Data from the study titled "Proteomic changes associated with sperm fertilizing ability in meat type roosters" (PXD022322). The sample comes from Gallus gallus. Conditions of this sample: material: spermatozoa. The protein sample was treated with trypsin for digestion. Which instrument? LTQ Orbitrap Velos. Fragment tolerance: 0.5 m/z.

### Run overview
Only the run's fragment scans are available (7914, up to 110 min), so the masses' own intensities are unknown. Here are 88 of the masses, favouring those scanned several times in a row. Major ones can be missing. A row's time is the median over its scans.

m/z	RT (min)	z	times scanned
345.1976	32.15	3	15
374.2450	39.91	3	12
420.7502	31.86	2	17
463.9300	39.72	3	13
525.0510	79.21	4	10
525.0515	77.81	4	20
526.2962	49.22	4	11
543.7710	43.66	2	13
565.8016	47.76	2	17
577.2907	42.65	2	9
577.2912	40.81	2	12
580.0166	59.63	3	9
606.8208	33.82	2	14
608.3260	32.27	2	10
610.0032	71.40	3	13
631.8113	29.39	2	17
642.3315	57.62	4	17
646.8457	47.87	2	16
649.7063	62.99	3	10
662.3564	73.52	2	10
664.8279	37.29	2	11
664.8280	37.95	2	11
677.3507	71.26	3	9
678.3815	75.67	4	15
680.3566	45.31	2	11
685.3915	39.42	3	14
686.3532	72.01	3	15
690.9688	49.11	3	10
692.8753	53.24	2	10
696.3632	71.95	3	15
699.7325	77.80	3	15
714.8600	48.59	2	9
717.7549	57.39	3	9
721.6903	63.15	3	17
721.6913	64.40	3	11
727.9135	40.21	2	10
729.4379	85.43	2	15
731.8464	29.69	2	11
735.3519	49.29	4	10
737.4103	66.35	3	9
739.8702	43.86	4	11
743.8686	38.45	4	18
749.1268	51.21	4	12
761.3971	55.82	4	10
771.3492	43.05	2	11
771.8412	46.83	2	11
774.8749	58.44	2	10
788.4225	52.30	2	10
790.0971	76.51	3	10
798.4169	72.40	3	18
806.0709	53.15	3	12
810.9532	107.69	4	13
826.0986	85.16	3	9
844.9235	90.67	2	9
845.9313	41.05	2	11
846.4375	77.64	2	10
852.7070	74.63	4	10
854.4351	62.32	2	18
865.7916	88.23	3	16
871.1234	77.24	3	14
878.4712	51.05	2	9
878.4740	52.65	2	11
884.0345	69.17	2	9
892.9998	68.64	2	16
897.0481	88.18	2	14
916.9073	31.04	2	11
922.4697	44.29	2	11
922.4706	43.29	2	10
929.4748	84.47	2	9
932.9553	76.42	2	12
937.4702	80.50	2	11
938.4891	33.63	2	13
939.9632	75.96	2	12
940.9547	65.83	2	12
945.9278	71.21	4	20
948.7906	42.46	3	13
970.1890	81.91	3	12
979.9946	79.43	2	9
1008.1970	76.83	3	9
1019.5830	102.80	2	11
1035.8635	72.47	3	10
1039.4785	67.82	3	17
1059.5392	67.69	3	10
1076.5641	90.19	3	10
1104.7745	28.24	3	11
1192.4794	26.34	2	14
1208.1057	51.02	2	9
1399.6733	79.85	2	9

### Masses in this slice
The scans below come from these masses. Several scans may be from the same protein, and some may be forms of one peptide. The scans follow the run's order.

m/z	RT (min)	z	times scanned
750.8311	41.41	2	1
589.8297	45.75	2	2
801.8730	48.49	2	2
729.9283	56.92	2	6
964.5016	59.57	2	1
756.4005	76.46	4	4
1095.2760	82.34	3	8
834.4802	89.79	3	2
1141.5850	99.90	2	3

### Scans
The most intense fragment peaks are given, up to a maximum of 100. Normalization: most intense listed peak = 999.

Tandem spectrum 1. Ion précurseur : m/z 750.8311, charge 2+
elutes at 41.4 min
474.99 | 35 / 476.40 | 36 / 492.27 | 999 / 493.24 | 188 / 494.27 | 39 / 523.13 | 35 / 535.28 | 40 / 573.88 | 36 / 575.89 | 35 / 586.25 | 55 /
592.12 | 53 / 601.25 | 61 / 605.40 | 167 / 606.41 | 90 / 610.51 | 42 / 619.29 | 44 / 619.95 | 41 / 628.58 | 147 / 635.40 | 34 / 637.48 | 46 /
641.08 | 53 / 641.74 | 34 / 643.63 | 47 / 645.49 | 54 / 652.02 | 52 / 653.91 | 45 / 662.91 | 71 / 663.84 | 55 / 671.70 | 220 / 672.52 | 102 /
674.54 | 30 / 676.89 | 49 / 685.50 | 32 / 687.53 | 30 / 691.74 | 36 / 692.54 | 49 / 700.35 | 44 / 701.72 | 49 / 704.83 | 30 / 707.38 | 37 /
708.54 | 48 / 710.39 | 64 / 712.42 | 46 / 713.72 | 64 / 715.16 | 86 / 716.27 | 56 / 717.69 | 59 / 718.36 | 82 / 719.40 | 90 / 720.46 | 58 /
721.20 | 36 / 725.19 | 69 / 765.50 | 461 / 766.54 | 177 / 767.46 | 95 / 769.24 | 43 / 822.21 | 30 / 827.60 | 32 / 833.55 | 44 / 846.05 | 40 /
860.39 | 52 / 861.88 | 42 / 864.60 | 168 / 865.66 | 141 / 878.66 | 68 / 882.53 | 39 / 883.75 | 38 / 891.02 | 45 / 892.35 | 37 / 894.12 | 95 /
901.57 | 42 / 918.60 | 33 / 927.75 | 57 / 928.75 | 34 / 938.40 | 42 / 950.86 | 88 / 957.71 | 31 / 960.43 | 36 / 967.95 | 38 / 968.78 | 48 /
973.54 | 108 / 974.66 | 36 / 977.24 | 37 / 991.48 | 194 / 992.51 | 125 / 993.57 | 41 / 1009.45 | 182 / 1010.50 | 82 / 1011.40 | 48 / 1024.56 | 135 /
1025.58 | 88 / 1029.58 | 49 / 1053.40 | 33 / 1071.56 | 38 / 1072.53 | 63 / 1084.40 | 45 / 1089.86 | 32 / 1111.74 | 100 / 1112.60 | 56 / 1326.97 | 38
Peak labels: 492.27 y4, 605.40 y5 +L, 765.50 y6 +C[+57.0215], 864.60 y7 +V, 1024.56 y8 +C[+57.0215], 1111.74 y9 +S, 628.58 y11^2 +GS, 1009.45 b10, 619.29 b7-18, 718.36 b8-18, 991.48 b10-18, 493.24 y4 13C, 766.54 y6 13C, 992.51 b10-18 13C, 1010.50 b10 13C, 1025.58 y8 13C, 1112.60 y9 13C
Candidate: SASGSSC[+57.0215]VC[+57.0215]LPGYR, 99%
Source protein: Transmembrane protein 67 (TMEM67, A0A8V0YL98)

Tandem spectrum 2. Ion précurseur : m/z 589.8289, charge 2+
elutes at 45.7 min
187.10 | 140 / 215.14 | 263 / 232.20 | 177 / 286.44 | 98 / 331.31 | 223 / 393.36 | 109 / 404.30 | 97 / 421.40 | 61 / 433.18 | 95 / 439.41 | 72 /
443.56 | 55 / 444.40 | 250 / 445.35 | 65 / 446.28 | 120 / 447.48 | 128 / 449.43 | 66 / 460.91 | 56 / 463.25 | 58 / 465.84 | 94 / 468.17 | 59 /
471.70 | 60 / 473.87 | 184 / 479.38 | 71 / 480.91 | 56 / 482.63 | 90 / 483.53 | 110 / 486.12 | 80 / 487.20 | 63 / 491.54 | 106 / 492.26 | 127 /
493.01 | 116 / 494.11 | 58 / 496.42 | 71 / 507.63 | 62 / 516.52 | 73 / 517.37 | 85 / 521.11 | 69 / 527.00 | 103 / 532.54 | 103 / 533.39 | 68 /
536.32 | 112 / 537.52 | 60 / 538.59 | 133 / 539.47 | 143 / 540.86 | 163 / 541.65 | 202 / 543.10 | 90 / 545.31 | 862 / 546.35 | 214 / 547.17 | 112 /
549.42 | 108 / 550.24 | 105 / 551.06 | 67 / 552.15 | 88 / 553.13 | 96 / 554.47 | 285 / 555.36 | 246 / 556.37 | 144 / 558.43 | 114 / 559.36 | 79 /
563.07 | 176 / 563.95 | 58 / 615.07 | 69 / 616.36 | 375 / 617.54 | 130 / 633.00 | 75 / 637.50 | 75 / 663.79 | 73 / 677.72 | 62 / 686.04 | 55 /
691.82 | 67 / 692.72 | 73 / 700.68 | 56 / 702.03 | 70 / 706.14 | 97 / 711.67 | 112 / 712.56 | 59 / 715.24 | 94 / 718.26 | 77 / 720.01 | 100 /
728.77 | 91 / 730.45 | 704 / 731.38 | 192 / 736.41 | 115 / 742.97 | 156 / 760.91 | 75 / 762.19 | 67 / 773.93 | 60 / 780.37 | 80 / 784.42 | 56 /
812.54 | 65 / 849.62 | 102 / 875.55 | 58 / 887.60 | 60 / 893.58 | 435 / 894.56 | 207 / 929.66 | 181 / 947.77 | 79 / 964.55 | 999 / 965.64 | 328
Peak labels: 232.20 y2 +GR, 331.31 y3 +V, 444.40 y4 +L, 545.31 y5 +T, 616.36 y6 +A, 730.45 y7 +N, 893.58 y8 +Y, 447.48 y8^2, 964.55 y9 +A, 539.47 y10^2 +L, 215.14 b2 +TL, 449.43 b4 +AY, 875.55 y8-18, 187.10 a2, 421.40 a4, 445.35 y4 13C, 546.35 y5 13C, 617.54 y6 13C, 731.38 y7 13C, 894.56 y8 13C, 965.64 y9 13C
Candidate: TLAYNATLVGR, 99%
Source protein: Calponin-homology (CH) domain-containing protein (C1HXORF59, A0A8V0X8Z6)

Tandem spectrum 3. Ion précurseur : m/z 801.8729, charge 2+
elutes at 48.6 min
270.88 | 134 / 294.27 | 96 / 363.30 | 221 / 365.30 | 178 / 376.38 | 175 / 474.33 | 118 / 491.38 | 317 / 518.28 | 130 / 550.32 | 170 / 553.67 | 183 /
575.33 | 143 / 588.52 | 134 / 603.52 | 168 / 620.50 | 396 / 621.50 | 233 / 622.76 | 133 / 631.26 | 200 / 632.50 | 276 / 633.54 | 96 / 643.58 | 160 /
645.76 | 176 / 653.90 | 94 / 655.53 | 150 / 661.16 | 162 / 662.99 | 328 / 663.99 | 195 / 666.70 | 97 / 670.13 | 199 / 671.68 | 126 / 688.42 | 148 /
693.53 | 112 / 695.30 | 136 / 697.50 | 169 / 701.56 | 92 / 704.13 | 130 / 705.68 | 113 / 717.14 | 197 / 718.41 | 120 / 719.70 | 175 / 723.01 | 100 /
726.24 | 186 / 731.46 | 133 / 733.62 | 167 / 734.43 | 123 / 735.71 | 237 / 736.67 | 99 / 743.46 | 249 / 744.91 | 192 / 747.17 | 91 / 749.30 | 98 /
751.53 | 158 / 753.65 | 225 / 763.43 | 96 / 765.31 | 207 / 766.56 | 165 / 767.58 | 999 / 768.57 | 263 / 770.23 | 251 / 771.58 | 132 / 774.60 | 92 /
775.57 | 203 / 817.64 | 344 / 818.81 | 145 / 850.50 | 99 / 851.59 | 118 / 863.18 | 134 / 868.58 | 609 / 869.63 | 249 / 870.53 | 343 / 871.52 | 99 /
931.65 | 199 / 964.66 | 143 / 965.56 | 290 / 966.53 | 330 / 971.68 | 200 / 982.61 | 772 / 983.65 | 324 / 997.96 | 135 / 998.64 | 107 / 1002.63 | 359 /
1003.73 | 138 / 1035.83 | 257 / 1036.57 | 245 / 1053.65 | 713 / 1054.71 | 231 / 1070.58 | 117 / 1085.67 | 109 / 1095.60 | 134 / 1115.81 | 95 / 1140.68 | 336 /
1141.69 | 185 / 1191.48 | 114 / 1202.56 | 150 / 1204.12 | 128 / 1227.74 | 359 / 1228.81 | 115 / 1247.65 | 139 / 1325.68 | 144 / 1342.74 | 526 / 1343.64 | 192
Peak labels: 363.30 y3 +STR, 491.38 y4 +Q, 620.50 y5 +E, 767.58 y6 +F, 868.58 y7 +T, 982.61 y8 +N, 1053.65 y9 +A, 1140.68 y10 +S, 1227.74 y11 +S, 1342.74 y12 +D, 376.38 b3 +FLD, 550.32 b5 +SS, 851.59 y7-17, 1325.68 y12-17, 718.41 b7-17, 1095.60 b10-17, 603.52 b6-18 or y5-17, 965.56 b9-18 or y8-17, 768.57 y6 13C, 869.63 y7 13C, 1054.71 y9 13C, 1141.69 y10 13C, 1228.81 y11 13C, 1343.64 y12 13C
Candidate: FLDSSANTFEQSTR, 99%
Source protein: Transmembrane protein 67 (TMEM67, A0A8V0YL98)

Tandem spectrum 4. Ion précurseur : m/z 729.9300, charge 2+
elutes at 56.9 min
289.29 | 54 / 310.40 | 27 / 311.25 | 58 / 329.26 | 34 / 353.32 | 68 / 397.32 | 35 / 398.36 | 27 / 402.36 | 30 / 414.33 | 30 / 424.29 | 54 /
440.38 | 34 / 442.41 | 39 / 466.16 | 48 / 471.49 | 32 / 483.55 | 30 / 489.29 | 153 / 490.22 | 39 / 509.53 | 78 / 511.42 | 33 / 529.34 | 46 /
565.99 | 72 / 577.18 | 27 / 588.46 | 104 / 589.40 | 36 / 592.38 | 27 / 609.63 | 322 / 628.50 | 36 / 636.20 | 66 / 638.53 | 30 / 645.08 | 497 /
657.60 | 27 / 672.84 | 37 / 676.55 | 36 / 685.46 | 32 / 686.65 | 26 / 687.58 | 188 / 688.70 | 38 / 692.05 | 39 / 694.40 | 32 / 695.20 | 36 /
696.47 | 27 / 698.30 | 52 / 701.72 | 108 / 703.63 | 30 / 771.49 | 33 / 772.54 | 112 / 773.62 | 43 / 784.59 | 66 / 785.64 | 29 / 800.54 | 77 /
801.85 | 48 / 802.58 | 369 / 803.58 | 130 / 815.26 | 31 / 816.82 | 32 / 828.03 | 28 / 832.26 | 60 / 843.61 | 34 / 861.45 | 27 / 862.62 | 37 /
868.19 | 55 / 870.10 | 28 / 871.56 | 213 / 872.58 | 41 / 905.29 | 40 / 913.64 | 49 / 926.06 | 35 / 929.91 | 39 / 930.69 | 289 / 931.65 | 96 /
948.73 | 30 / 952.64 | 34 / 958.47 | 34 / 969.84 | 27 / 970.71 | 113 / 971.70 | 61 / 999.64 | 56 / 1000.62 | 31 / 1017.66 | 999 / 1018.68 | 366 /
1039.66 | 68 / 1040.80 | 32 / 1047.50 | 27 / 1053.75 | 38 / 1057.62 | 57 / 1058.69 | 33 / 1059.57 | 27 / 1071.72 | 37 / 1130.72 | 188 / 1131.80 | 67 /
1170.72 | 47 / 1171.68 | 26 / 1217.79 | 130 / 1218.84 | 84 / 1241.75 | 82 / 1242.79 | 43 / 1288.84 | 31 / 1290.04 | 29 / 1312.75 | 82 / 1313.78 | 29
Peak labels: 289.29 y3 +AAK, 402.36 y4 +L, 489.29 y5 +S, 588.46 y6 +V, 687.58 y7 +V, 802.58 y8 +D, 930.69 y9 +K, 1017.66 y10 +S, 1130.72 y11 +I, 1217.79 y12 +S, 609.63 y12^2, 1288.84 y13 +A, 645.08 y13^2, 701.72 y14^2 +L, 329.26 b4, 442.41 b5 +I, 529.34 b6 +S, 772.54 b8 +KD, 871.56 b9 +V, 970.71 b10 +V, 1057.62 b11 +S, 1170.72 b12 +L, 1241.75 b13 +A, 1312.75 b14 +A, 784.59 y8-18, 913.64 y9-17, 999.64 y10-18, 311.25 b4-18, 424.29 b5-18, 511.42 b6-18, 952.64 b10-18, 1039.66 b11-18, 414.33 a5, 843.61 a9, 490.22 y5 13C, 589.40 y6 13C, 688.70 y7 13C, 773.62 b8 13C, 785.64 y8-18 13C, 803.58 y8 13C, 872.58 b9 13C, 931.65 y9 13C, 971.70 b10 13C, 1018.68 y10 13C, 1040.80 b11-18 13C, 1058.69 b11 13C, 1131.80 y11 13C, 1171.68 b12 13C, 1218.84 y12 13C, 1242.79 b13 13C, 1290.04 y13 13C, 1313.78 b14 13C
Candidate: GLASISKDVVSLAAK, 99%
Source protein: Acetyltransferase component of pyruvate dehydrogenase complex (DLAT, A0A8V0ZWH3)

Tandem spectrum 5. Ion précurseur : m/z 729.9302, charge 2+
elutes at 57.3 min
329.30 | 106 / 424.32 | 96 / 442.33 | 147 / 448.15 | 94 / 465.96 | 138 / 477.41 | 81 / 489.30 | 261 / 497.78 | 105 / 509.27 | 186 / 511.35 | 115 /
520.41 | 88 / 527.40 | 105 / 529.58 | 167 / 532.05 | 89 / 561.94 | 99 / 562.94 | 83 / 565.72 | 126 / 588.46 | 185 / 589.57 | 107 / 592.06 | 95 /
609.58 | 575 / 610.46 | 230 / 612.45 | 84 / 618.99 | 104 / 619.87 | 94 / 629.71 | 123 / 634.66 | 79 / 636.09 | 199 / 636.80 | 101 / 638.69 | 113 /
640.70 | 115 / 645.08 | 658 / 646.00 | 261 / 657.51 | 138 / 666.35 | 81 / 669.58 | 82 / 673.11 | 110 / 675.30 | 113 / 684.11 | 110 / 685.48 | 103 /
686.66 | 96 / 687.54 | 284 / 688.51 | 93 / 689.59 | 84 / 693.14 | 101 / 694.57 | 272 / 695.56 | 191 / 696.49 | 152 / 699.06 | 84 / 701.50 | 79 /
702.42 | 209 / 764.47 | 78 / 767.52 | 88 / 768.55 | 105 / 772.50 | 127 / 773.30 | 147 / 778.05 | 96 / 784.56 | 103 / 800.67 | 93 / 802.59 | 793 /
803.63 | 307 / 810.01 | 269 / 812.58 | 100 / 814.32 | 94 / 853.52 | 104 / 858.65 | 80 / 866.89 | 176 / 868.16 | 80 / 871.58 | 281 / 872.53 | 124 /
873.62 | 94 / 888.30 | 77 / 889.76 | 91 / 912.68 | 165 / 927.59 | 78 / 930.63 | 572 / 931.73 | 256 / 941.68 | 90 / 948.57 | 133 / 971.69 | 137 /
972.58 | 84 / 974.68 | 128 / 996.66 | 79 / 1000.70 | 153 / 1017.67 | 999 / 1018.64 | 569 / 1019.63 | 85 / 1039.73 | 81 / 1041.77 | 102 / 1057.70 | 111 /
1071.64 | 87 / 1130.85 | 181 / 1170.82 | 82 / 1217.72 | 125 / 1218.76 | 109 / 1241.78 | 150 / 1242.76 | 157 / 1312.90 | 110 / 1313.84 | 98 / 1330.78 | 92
The same precursor as scan 4 and at about the same time. Recurring here: scan 4's y8, y9, y10, y11, y12, y12^2, y13^2 and y14^2.
Peak labels: 489.30 y5, 588.46 y6 +V, 687.54 y7 +V, 802.59 y8 +D, 930.63 y9 +K, 1017.67 y10 +S, 1130.85 y11 +I, 1217.72 y12 +S, 609.58 y12^2, 645.08 y13^2 +A, 701.50 y14^2 +L, 329.30 b4, 442.33 b5 +I, 657.51 b7 +SK, 772.50 b8 +D, 871.58 b9 +V, 1057.70 b11 +VS, 1170.82 b12 +L, 1241.78 b13 +A, 1312.90 b14 +A, 784.56 y8-18, 1000.70 y10-17, 424.32 b5-18, 511.35 b6-18, 853.52 b9-18, 688.51 y7 13C, 803.63 y8 13C, 872.53 b9 13C, 931.73 y9 13C, 1018.64 y10 13C, 1218.76 y12 13C, 1313.84 b14 13C
Candidate: GLASISKDVVSLAAK, 99%
Source protein: Acetyltransferase component of pyruvate dehydrogenase complex (DLAT, A0A8V0ZWH3)

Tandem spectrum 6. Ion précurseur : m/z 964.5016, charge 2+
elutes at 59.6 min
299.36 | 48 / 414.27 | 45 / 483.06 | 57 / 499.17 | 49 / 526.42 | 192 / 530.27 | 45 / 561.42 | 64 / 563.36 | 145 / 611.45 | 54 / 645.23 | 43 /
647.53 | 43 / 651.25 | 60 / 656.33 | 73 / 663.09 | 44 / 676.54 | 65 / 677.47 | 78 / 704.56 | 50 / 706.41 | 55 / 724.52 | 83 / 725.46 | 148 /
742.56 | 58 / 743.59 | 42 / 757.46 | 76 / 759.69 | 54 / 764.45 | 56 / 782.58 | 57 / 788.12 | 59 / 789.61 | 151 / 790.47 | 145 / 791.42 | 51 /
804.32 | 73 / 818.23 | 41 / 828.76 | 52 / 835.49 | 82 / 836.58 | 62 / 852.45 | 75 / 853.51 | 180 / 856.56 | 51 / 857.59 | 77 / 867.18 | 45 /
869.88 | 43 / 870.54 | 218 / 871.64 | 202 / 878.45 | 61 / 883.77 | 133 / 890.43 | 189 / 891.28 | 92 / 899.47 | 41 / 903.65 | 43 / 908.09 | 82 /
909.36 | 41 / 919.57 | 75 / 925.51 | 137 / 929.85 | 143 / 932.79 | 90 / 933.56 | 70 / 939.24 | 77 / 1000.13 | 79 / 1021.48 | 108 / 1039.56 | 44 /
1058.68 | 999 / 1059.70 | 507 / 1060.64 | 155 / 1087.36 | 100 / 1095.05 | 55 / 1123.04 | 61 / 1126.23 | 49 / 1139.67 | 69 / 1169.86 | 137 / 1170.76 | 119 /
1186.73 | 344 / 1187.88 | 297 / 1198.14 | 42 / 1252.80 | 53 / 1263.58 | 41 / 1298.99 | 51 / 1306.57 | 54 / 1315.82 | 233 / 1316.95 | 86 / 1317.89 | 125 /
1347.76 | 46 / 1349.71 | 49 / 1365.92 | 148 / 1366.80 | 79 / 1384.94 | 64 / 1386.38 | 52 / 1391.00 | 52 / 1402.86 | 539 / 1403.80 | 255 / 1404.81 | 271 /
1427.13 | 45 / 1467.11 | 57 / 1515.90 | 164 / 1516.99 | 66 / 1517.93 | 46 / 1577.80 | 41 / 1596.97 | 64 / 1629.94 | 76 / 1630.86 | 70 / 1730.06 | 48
Peak labels: 563.36 y5, 676.54 y6 +L, 789.61 y7 +L, 890.43 y8 +T, 1058.68 y10 +PA, 1186.73 y11 +Q, 1315.82 y12 +E, 1402.86 y13 +S, 1515.90 y14 +I, 1629.94 y15 +N, 299.36 b3 +AQV, 526.42 b5 +NI, 742.56 b7 +SE, 870.54 b8 +Q, 1139.67 b11 +PAT, 1252.80 b12 +L, 1365.92 b13 +L, 724.52 b7-18, 725.46 b7-17, 852.45 b8-18, 853.51 b8-17, 1347.76 b13-18, 891.28 y8 13C, 1059.70 y10 13C, 1187.88 y11 13C, 1316.95 y12 13C, 1366.80 b13 13C, 1403.80 y13 13C, 1516.99 y14 13C, 1630.86 y15 13C
Candidate: AQVNISEQPATLLTEEGK, 99%
Source protein: Tyrosine-protein phosphatase domain-containing protein (A0A8V1AJI2)

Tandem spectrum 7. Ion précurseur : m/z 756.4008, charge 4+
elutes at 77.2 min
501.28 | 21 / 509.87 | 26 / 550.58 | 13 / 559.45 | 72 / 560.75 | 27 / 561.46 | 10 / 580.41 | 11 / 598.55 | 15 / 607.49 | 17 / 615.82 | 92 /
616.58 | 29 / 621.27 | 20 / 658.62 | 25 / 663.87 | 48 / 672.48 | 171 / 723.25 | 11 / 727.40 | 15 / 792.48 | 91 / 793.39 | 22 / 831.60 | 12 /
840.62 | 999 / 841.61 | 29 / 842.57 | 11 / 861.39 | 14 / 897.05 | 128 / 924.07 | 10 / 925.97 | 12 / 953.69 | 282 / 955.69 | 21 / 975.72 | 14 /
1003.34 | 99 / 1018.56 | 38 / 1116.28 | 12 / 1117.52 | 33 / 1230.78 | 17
Peak labels: 621.27 b6, 792.48 b8 +GN, 1018.56 b10 +PE, 509.87 b10^2, 1117.52 b11 +V, 559.45 b11^2, 615.82 b12^2 +I, 672.48 b13^2 +L, 793.39 b8 13C
Candidate: HIADLAGNPEVILPVPAFNVINGGSHAGNK as its M+1 isotope, 90%
Source protein: Alpha-enolase (ENO1, P51913)

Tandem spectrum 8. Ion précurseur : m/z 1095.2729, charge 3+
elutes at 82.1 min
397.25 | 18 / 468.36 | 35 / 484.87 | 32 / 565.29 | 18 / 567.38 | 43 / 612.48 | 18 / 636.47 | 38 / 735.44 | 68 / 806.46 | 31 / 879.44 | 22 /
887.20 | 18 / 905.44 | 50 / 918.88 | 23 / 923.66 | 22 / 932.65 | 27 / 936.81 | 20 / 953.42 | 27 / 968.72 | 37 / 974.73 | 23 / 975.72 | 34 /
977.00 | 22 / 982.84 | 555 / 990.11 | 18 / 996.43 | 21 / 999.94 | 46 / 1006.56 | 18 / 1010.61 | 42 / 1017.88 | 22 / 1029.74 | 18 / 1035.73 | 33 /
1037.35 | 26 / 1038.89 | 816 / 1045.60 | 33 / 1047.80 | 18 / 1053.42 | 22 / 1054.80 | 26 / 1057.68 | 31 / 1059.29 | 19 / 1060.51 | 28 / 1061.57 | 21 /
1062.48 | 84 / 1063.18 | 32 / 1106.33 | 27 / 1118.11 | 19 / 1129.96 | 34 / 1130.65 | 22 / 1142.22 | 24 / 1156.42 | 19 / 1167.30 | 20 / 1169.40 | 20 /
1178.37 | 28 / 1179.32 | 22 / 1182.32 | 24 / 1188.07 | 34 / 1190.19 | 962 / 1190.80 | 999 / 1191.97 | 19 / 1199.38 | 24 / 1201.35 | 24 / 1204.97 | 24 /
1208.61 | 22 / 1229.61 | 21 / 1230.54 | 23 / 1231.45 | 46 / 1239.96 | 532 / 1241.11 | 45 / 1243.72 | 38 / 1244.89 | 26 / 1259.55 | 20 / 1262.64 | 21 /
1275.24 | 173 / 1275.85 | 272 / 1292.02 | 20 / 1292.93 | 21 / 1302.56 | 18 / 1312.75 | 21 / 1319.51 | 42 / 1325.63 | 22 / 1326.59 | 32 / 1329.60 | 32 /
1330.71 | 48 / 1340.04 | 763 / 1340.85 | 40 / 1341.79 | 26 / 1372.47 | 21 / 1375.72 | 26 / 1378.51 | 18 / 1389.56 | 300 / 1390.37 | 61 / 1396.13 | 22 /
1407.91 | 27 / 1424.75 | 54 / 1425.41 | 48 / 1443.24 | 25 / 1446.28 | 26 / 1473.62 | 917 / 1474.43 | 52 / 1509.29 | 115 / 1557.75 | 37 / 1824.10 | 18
Peak labels: 1106.33 y22^2, 1190.19 y24^2 +PA, 1239.96 y25^2 +V, 1275.24 y26^2 +A, 1340.04 y27^2 +E, 1389.56 y28^2 +V, 1424.75 y29^2 +A, 1473.62 y30^2 +P, 982.84 y30^3, 1509.29 y31^2 +A, 1038.89 y32^3 +P, 1062.48 y33^3 +A, 735.44 b8, 806.46 b9 +A, 905.44 b10 +V
Candidate: VAPAPAVEAVPAAAAVAAAPVGTFTDIPISNIRR, 90%
Source protein: Acetyltransferase component of pyruvate dehydrogenase complex (DLAT, A0A8V0ZWH3)

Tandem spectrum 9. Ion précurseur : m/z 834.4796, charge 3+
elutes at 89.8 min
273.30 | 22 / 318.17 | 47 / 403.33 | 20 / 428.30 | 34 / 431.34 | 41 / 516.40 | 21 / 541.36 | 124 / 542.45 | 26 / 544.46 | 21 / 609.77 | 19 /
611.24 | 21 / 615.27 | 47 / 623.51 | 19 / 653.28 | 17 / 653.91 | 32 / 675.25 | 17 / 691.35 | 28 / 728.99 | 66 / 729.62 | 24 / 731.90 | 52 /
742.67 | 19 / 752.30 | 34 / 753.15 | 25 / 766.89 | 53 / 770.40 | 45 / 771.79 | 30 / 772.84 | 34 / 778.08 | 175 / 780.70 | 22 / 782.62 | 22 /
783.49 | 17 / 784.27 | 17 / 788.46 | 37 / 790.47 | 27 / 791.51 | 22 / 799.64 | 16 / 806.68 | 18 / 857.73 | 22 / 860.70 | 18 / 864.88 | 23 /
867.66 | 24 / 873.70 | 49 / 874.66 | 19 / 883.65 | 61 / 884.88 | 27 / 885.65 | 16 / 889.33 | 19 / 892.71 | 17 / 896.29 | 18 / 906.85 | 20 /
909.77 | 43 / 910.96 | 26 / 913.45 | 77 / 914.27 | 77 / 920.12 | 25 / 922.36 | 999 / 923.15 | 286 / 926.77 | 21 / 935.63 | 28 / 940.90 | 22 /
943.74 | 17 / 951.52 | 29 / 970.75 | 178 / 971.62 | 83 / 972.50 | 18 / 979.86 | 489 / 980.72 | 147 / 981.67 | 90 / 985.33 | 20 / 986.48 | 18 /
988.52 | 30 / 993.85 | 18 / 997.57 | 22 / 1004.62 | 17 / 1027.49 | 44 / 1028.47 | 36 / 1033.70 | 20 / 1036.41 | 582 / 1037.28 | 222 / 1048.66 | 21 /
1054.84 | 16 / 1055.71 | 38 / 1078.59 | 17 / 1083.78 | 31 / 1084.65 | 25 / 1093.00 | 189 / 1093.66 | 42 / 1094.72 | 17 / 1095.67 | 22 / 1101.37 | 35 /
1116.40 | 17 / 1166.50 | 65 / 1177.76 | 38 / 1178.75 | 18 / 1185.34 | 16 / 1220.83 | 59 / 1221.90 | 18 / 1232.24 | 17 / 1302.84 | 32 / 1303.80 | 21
Peak labels: 428.30 y4, 541.36 y5 +L, 770.40 y7 +ND, 883.65 y8 +I, 970.75 y9 +S, 1220.83 y11 +HL, 873.70 y16^2, 922.36 y17^2 +P, 979.86 y18^2 +D, 1036.41 y19^2 +I, 1093.00 y20^2 +I, 778.08 y21^3 +F, 318.17 b3 +GLF, 431.34 b4 +I, 544.46 b5 +I, 971.62 y9 13C, 1221.90 y11 13C
Candidate: GLFIIDPNGIIKHLSINDLPVGR, 99%
Source protein: Thioredoxin-dependent peroxide reductase, mitochondrial (PRDX3, A0A8V0XEE4)

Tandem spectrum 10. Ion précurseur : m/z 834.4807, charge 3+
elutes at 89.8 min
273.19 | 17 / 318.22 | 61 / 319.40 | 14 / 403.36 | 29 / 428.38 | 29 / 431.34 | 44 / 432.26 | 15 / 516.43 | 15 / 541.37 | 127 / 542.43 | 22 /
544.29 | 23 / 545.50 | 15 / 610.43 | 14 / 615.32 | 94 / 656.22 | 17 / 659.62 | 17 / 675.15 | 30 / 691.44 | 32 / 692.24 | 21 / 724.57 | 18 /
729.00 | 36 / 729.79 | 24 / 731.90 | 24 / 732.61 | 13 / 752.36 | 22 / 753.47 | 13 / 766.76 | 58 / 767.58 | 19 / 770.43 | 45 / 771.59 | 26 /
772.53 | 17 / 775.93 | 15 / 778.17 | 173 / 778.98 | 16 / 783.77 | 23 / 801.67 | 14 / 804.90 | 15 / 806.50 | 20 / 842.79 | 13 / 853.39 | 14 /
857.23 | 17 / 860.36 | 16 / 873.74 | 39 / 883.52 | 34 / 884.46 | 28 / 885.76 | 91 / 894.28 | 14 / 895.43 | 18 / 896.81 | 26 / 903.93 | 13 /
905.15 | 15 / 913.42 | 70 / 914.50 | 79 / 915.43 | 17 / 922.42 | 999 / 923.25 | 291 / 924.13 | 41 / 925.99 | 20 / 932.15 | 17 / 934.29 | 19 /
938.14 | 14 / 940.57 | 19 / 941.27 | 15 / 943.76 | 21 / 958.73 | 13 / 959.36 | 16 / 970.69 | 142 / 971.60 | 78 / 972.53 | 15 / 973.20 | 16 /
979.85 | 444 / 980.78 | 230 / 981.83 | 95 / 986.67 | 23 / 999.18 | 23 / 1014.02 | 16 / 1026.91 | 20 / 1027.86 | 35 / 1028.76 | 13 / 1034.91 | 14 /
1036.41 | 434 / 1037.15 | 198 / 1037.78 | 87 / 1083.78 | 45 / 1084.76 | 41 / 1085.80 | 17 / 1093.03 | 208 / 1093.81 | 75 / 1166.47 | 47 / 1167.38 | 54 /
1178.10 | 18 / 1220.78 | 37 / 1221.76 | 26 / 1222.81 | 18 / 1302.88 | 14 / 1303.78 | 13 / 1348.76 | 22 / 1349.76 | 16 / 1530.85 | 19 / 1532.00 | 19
Same precursor as scan 9 and at about the same time. Shared peaks include scan 9's y8, y11, y16^2, y17^2, y18^2, y19^2, y20^2 and y21^3.
Peak labels: 428.38 y4, 541.37 y5 +L, 770.43 y7 +ND, 883.52 y8 +I, 1220.78 y11 +HLS, 1348.76 y12 +K, 675.15 y12^2, 873.74 y16^2, 922.42 y17^2 +P, 615.32 y17^3, 979.85 y18^2 +D, 1036.41 y19^2 +I, 1093.03 y20^2 +I, 1166.47 y21^2 +F, 778.17 y21^3, 318.22 b3 +GLF, 431.34 b4 +I, 544.29 b5 +I, 766.76 b14^2, 1037.78 b19^2, 752.36 y7-18, 403.36 a4, 970.69 y9 or y18-18^2, 432.26 b4 13C, 753.47 y7-18 13C, 771.59 y7 13C, 1221.76 y11 13C, 1349.76 y12 13C
Candidate: GLFIIDPNGIIKHLSINDLPVGR, 99%
Source protein: Thioredoxin-dependent peroxide reductase, mitochondrial (PRDX3, A0A8V0XEE4)

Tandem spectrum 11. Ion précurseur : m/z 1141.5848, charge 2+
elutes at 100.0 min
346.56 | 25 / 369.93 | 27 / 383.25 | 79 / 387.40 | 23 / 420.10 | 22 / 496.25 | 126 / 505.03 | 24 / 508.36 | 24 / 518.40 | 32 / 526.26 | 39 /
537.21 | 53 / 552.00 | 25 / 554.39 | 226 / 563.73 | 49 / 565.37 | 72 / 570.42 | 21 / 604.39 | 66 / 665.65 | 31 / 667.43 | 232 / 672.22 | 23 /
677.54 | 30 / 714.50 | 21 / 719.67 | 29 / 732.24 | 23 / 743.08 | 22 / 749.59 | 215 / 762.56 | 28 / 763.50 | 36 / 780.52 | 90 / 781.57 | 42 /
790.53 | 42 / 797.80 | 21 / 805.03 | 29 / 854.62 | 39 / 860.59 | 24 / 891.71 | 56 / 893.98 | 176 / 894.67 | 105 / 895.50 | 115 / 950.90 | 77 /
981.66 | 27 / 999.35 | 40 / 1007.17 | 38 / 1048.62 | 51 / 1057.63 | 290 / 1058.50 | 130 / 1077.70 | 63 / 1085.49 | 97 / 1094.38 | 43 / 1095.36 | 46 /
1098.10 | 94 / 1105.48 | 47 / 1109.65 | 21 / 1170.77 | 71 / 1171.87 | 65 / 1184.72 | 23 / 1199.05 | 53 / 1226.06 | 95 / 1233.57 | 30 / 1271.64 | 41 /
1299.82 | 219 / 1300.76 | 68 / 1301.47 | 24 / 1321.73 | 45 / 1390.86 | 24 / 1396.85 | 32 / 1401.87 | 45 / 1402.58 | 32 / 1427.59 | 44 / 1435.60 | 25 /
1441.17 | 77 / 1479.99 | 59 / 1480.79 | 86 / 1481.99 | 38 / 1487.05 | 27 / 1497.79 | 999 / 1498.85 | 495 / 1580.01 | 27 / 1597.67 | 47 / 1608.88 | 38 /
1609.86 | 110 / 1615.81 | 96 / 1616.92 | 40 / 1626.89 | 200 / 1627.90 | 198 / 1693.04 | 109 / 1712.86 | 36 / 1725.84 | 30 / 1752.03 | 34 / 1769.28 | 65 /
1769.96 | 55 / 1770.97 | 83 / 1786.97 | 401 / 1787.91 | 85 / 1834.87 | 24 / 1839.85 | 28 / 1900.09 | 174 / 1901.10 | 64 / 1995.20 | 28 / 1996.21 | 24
Peak labels: 554.39 y4, 667.43 y5 +L, 780.52 y6 +I, 894.67 y7 +N, 1057.63 y8 +Y, 1170.77 y9 +L, 1299.82 y10 +E, 1497.79 y12 +PT, 749.59 y12^2, 1626.89 y13 +E, 1786.97 y14 +C[+57.0215], 893.98 y14^2, 1900.09 y15 +L, 1007.17 y16^2 +L, 1085.49 y18^2 +GV, 383.25 b4, 496.25 b5 +L, 1615.81 b14, 762.56 y6-18, 763.50 y6-17, 1480.79 y12-17, 1608.88 y13-18, 1609.86 y13-17, 1769.96 y14-17, 1995.20 y16-18, 854.62 a8, 781.57 y6 13C, 1058.50 y8 13C, 1171.87 y9 13C, 1300.76 y10 13C, 1498.85 y12 13C, 1616.92 b14 13C, 1627.90 y13 13C, 1787.91 y14 13C, 1901.10 y15 13C
Candidate: [+42.0106]-AGVLLC[+57.0215]EPTELYNILNQHR, 99%
Source protein: Tyrosine-protein phosphatase domain-containing protein (A0A8V1AJI2)

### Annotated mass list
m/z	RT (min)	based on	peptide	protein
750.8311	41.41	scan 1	SASGSSC[+57.0215]VC[+57.0215]LPGYR	TMEM67
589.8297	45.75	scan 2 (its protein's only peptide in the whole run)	TLAYNATLVGR	C1HXORF59 (rests on one peptide)
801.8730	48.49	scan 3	FLDSSANTFEQSTR	TMEM67
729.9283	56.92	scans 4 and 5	GLASISKDVVSLAAK	DLAT
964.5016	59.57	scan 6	AQVNISEQPATLLTEEGK	Tyrosine-protein phosphatase domain-containing protein (A0A8V1AJI2)
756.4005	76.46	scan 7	HIADLAGNPEVILPVPAFNVINGGSHAGNK as its M+1 isotope	ENO1
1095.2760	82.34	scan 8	VAPAPAVEAVPAAAAVAAAPVGTFTDIPISNIRR	DLAT
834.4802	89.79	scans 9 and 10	GLFIIDPNGIIKHLSINDLPVGR	PRDX3
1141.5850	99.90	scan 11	[+42.0106]-AGVLLC[+57.0215]EPTELYNILNQHR	Tyrosine-protein phosphatase domain-containing protein (A0A8V1AJI2)

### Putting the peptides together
- Scans 1 and 3: 2 peptides of Transmembrane protein 67 (TMEM67, A0A8V0YL98). These scans cover residues 53-66 and 840-853 of its 976 residues.
- Scans 4, 5 and 8: 2 peptides of Acetyltransferase component of pyruvate dehydrogenase complex (DLAT, A0A8V0ZWH3). These scans cover residues 382-415 and 518-532 of its 632 residues.
- Scans 6 and 11: 2 peptides of Tyrosine-protein phosphatase domain-containing protein (A0A8V1AJI2). These scans cover residues 2-20 and 203-220 of its 325 residues.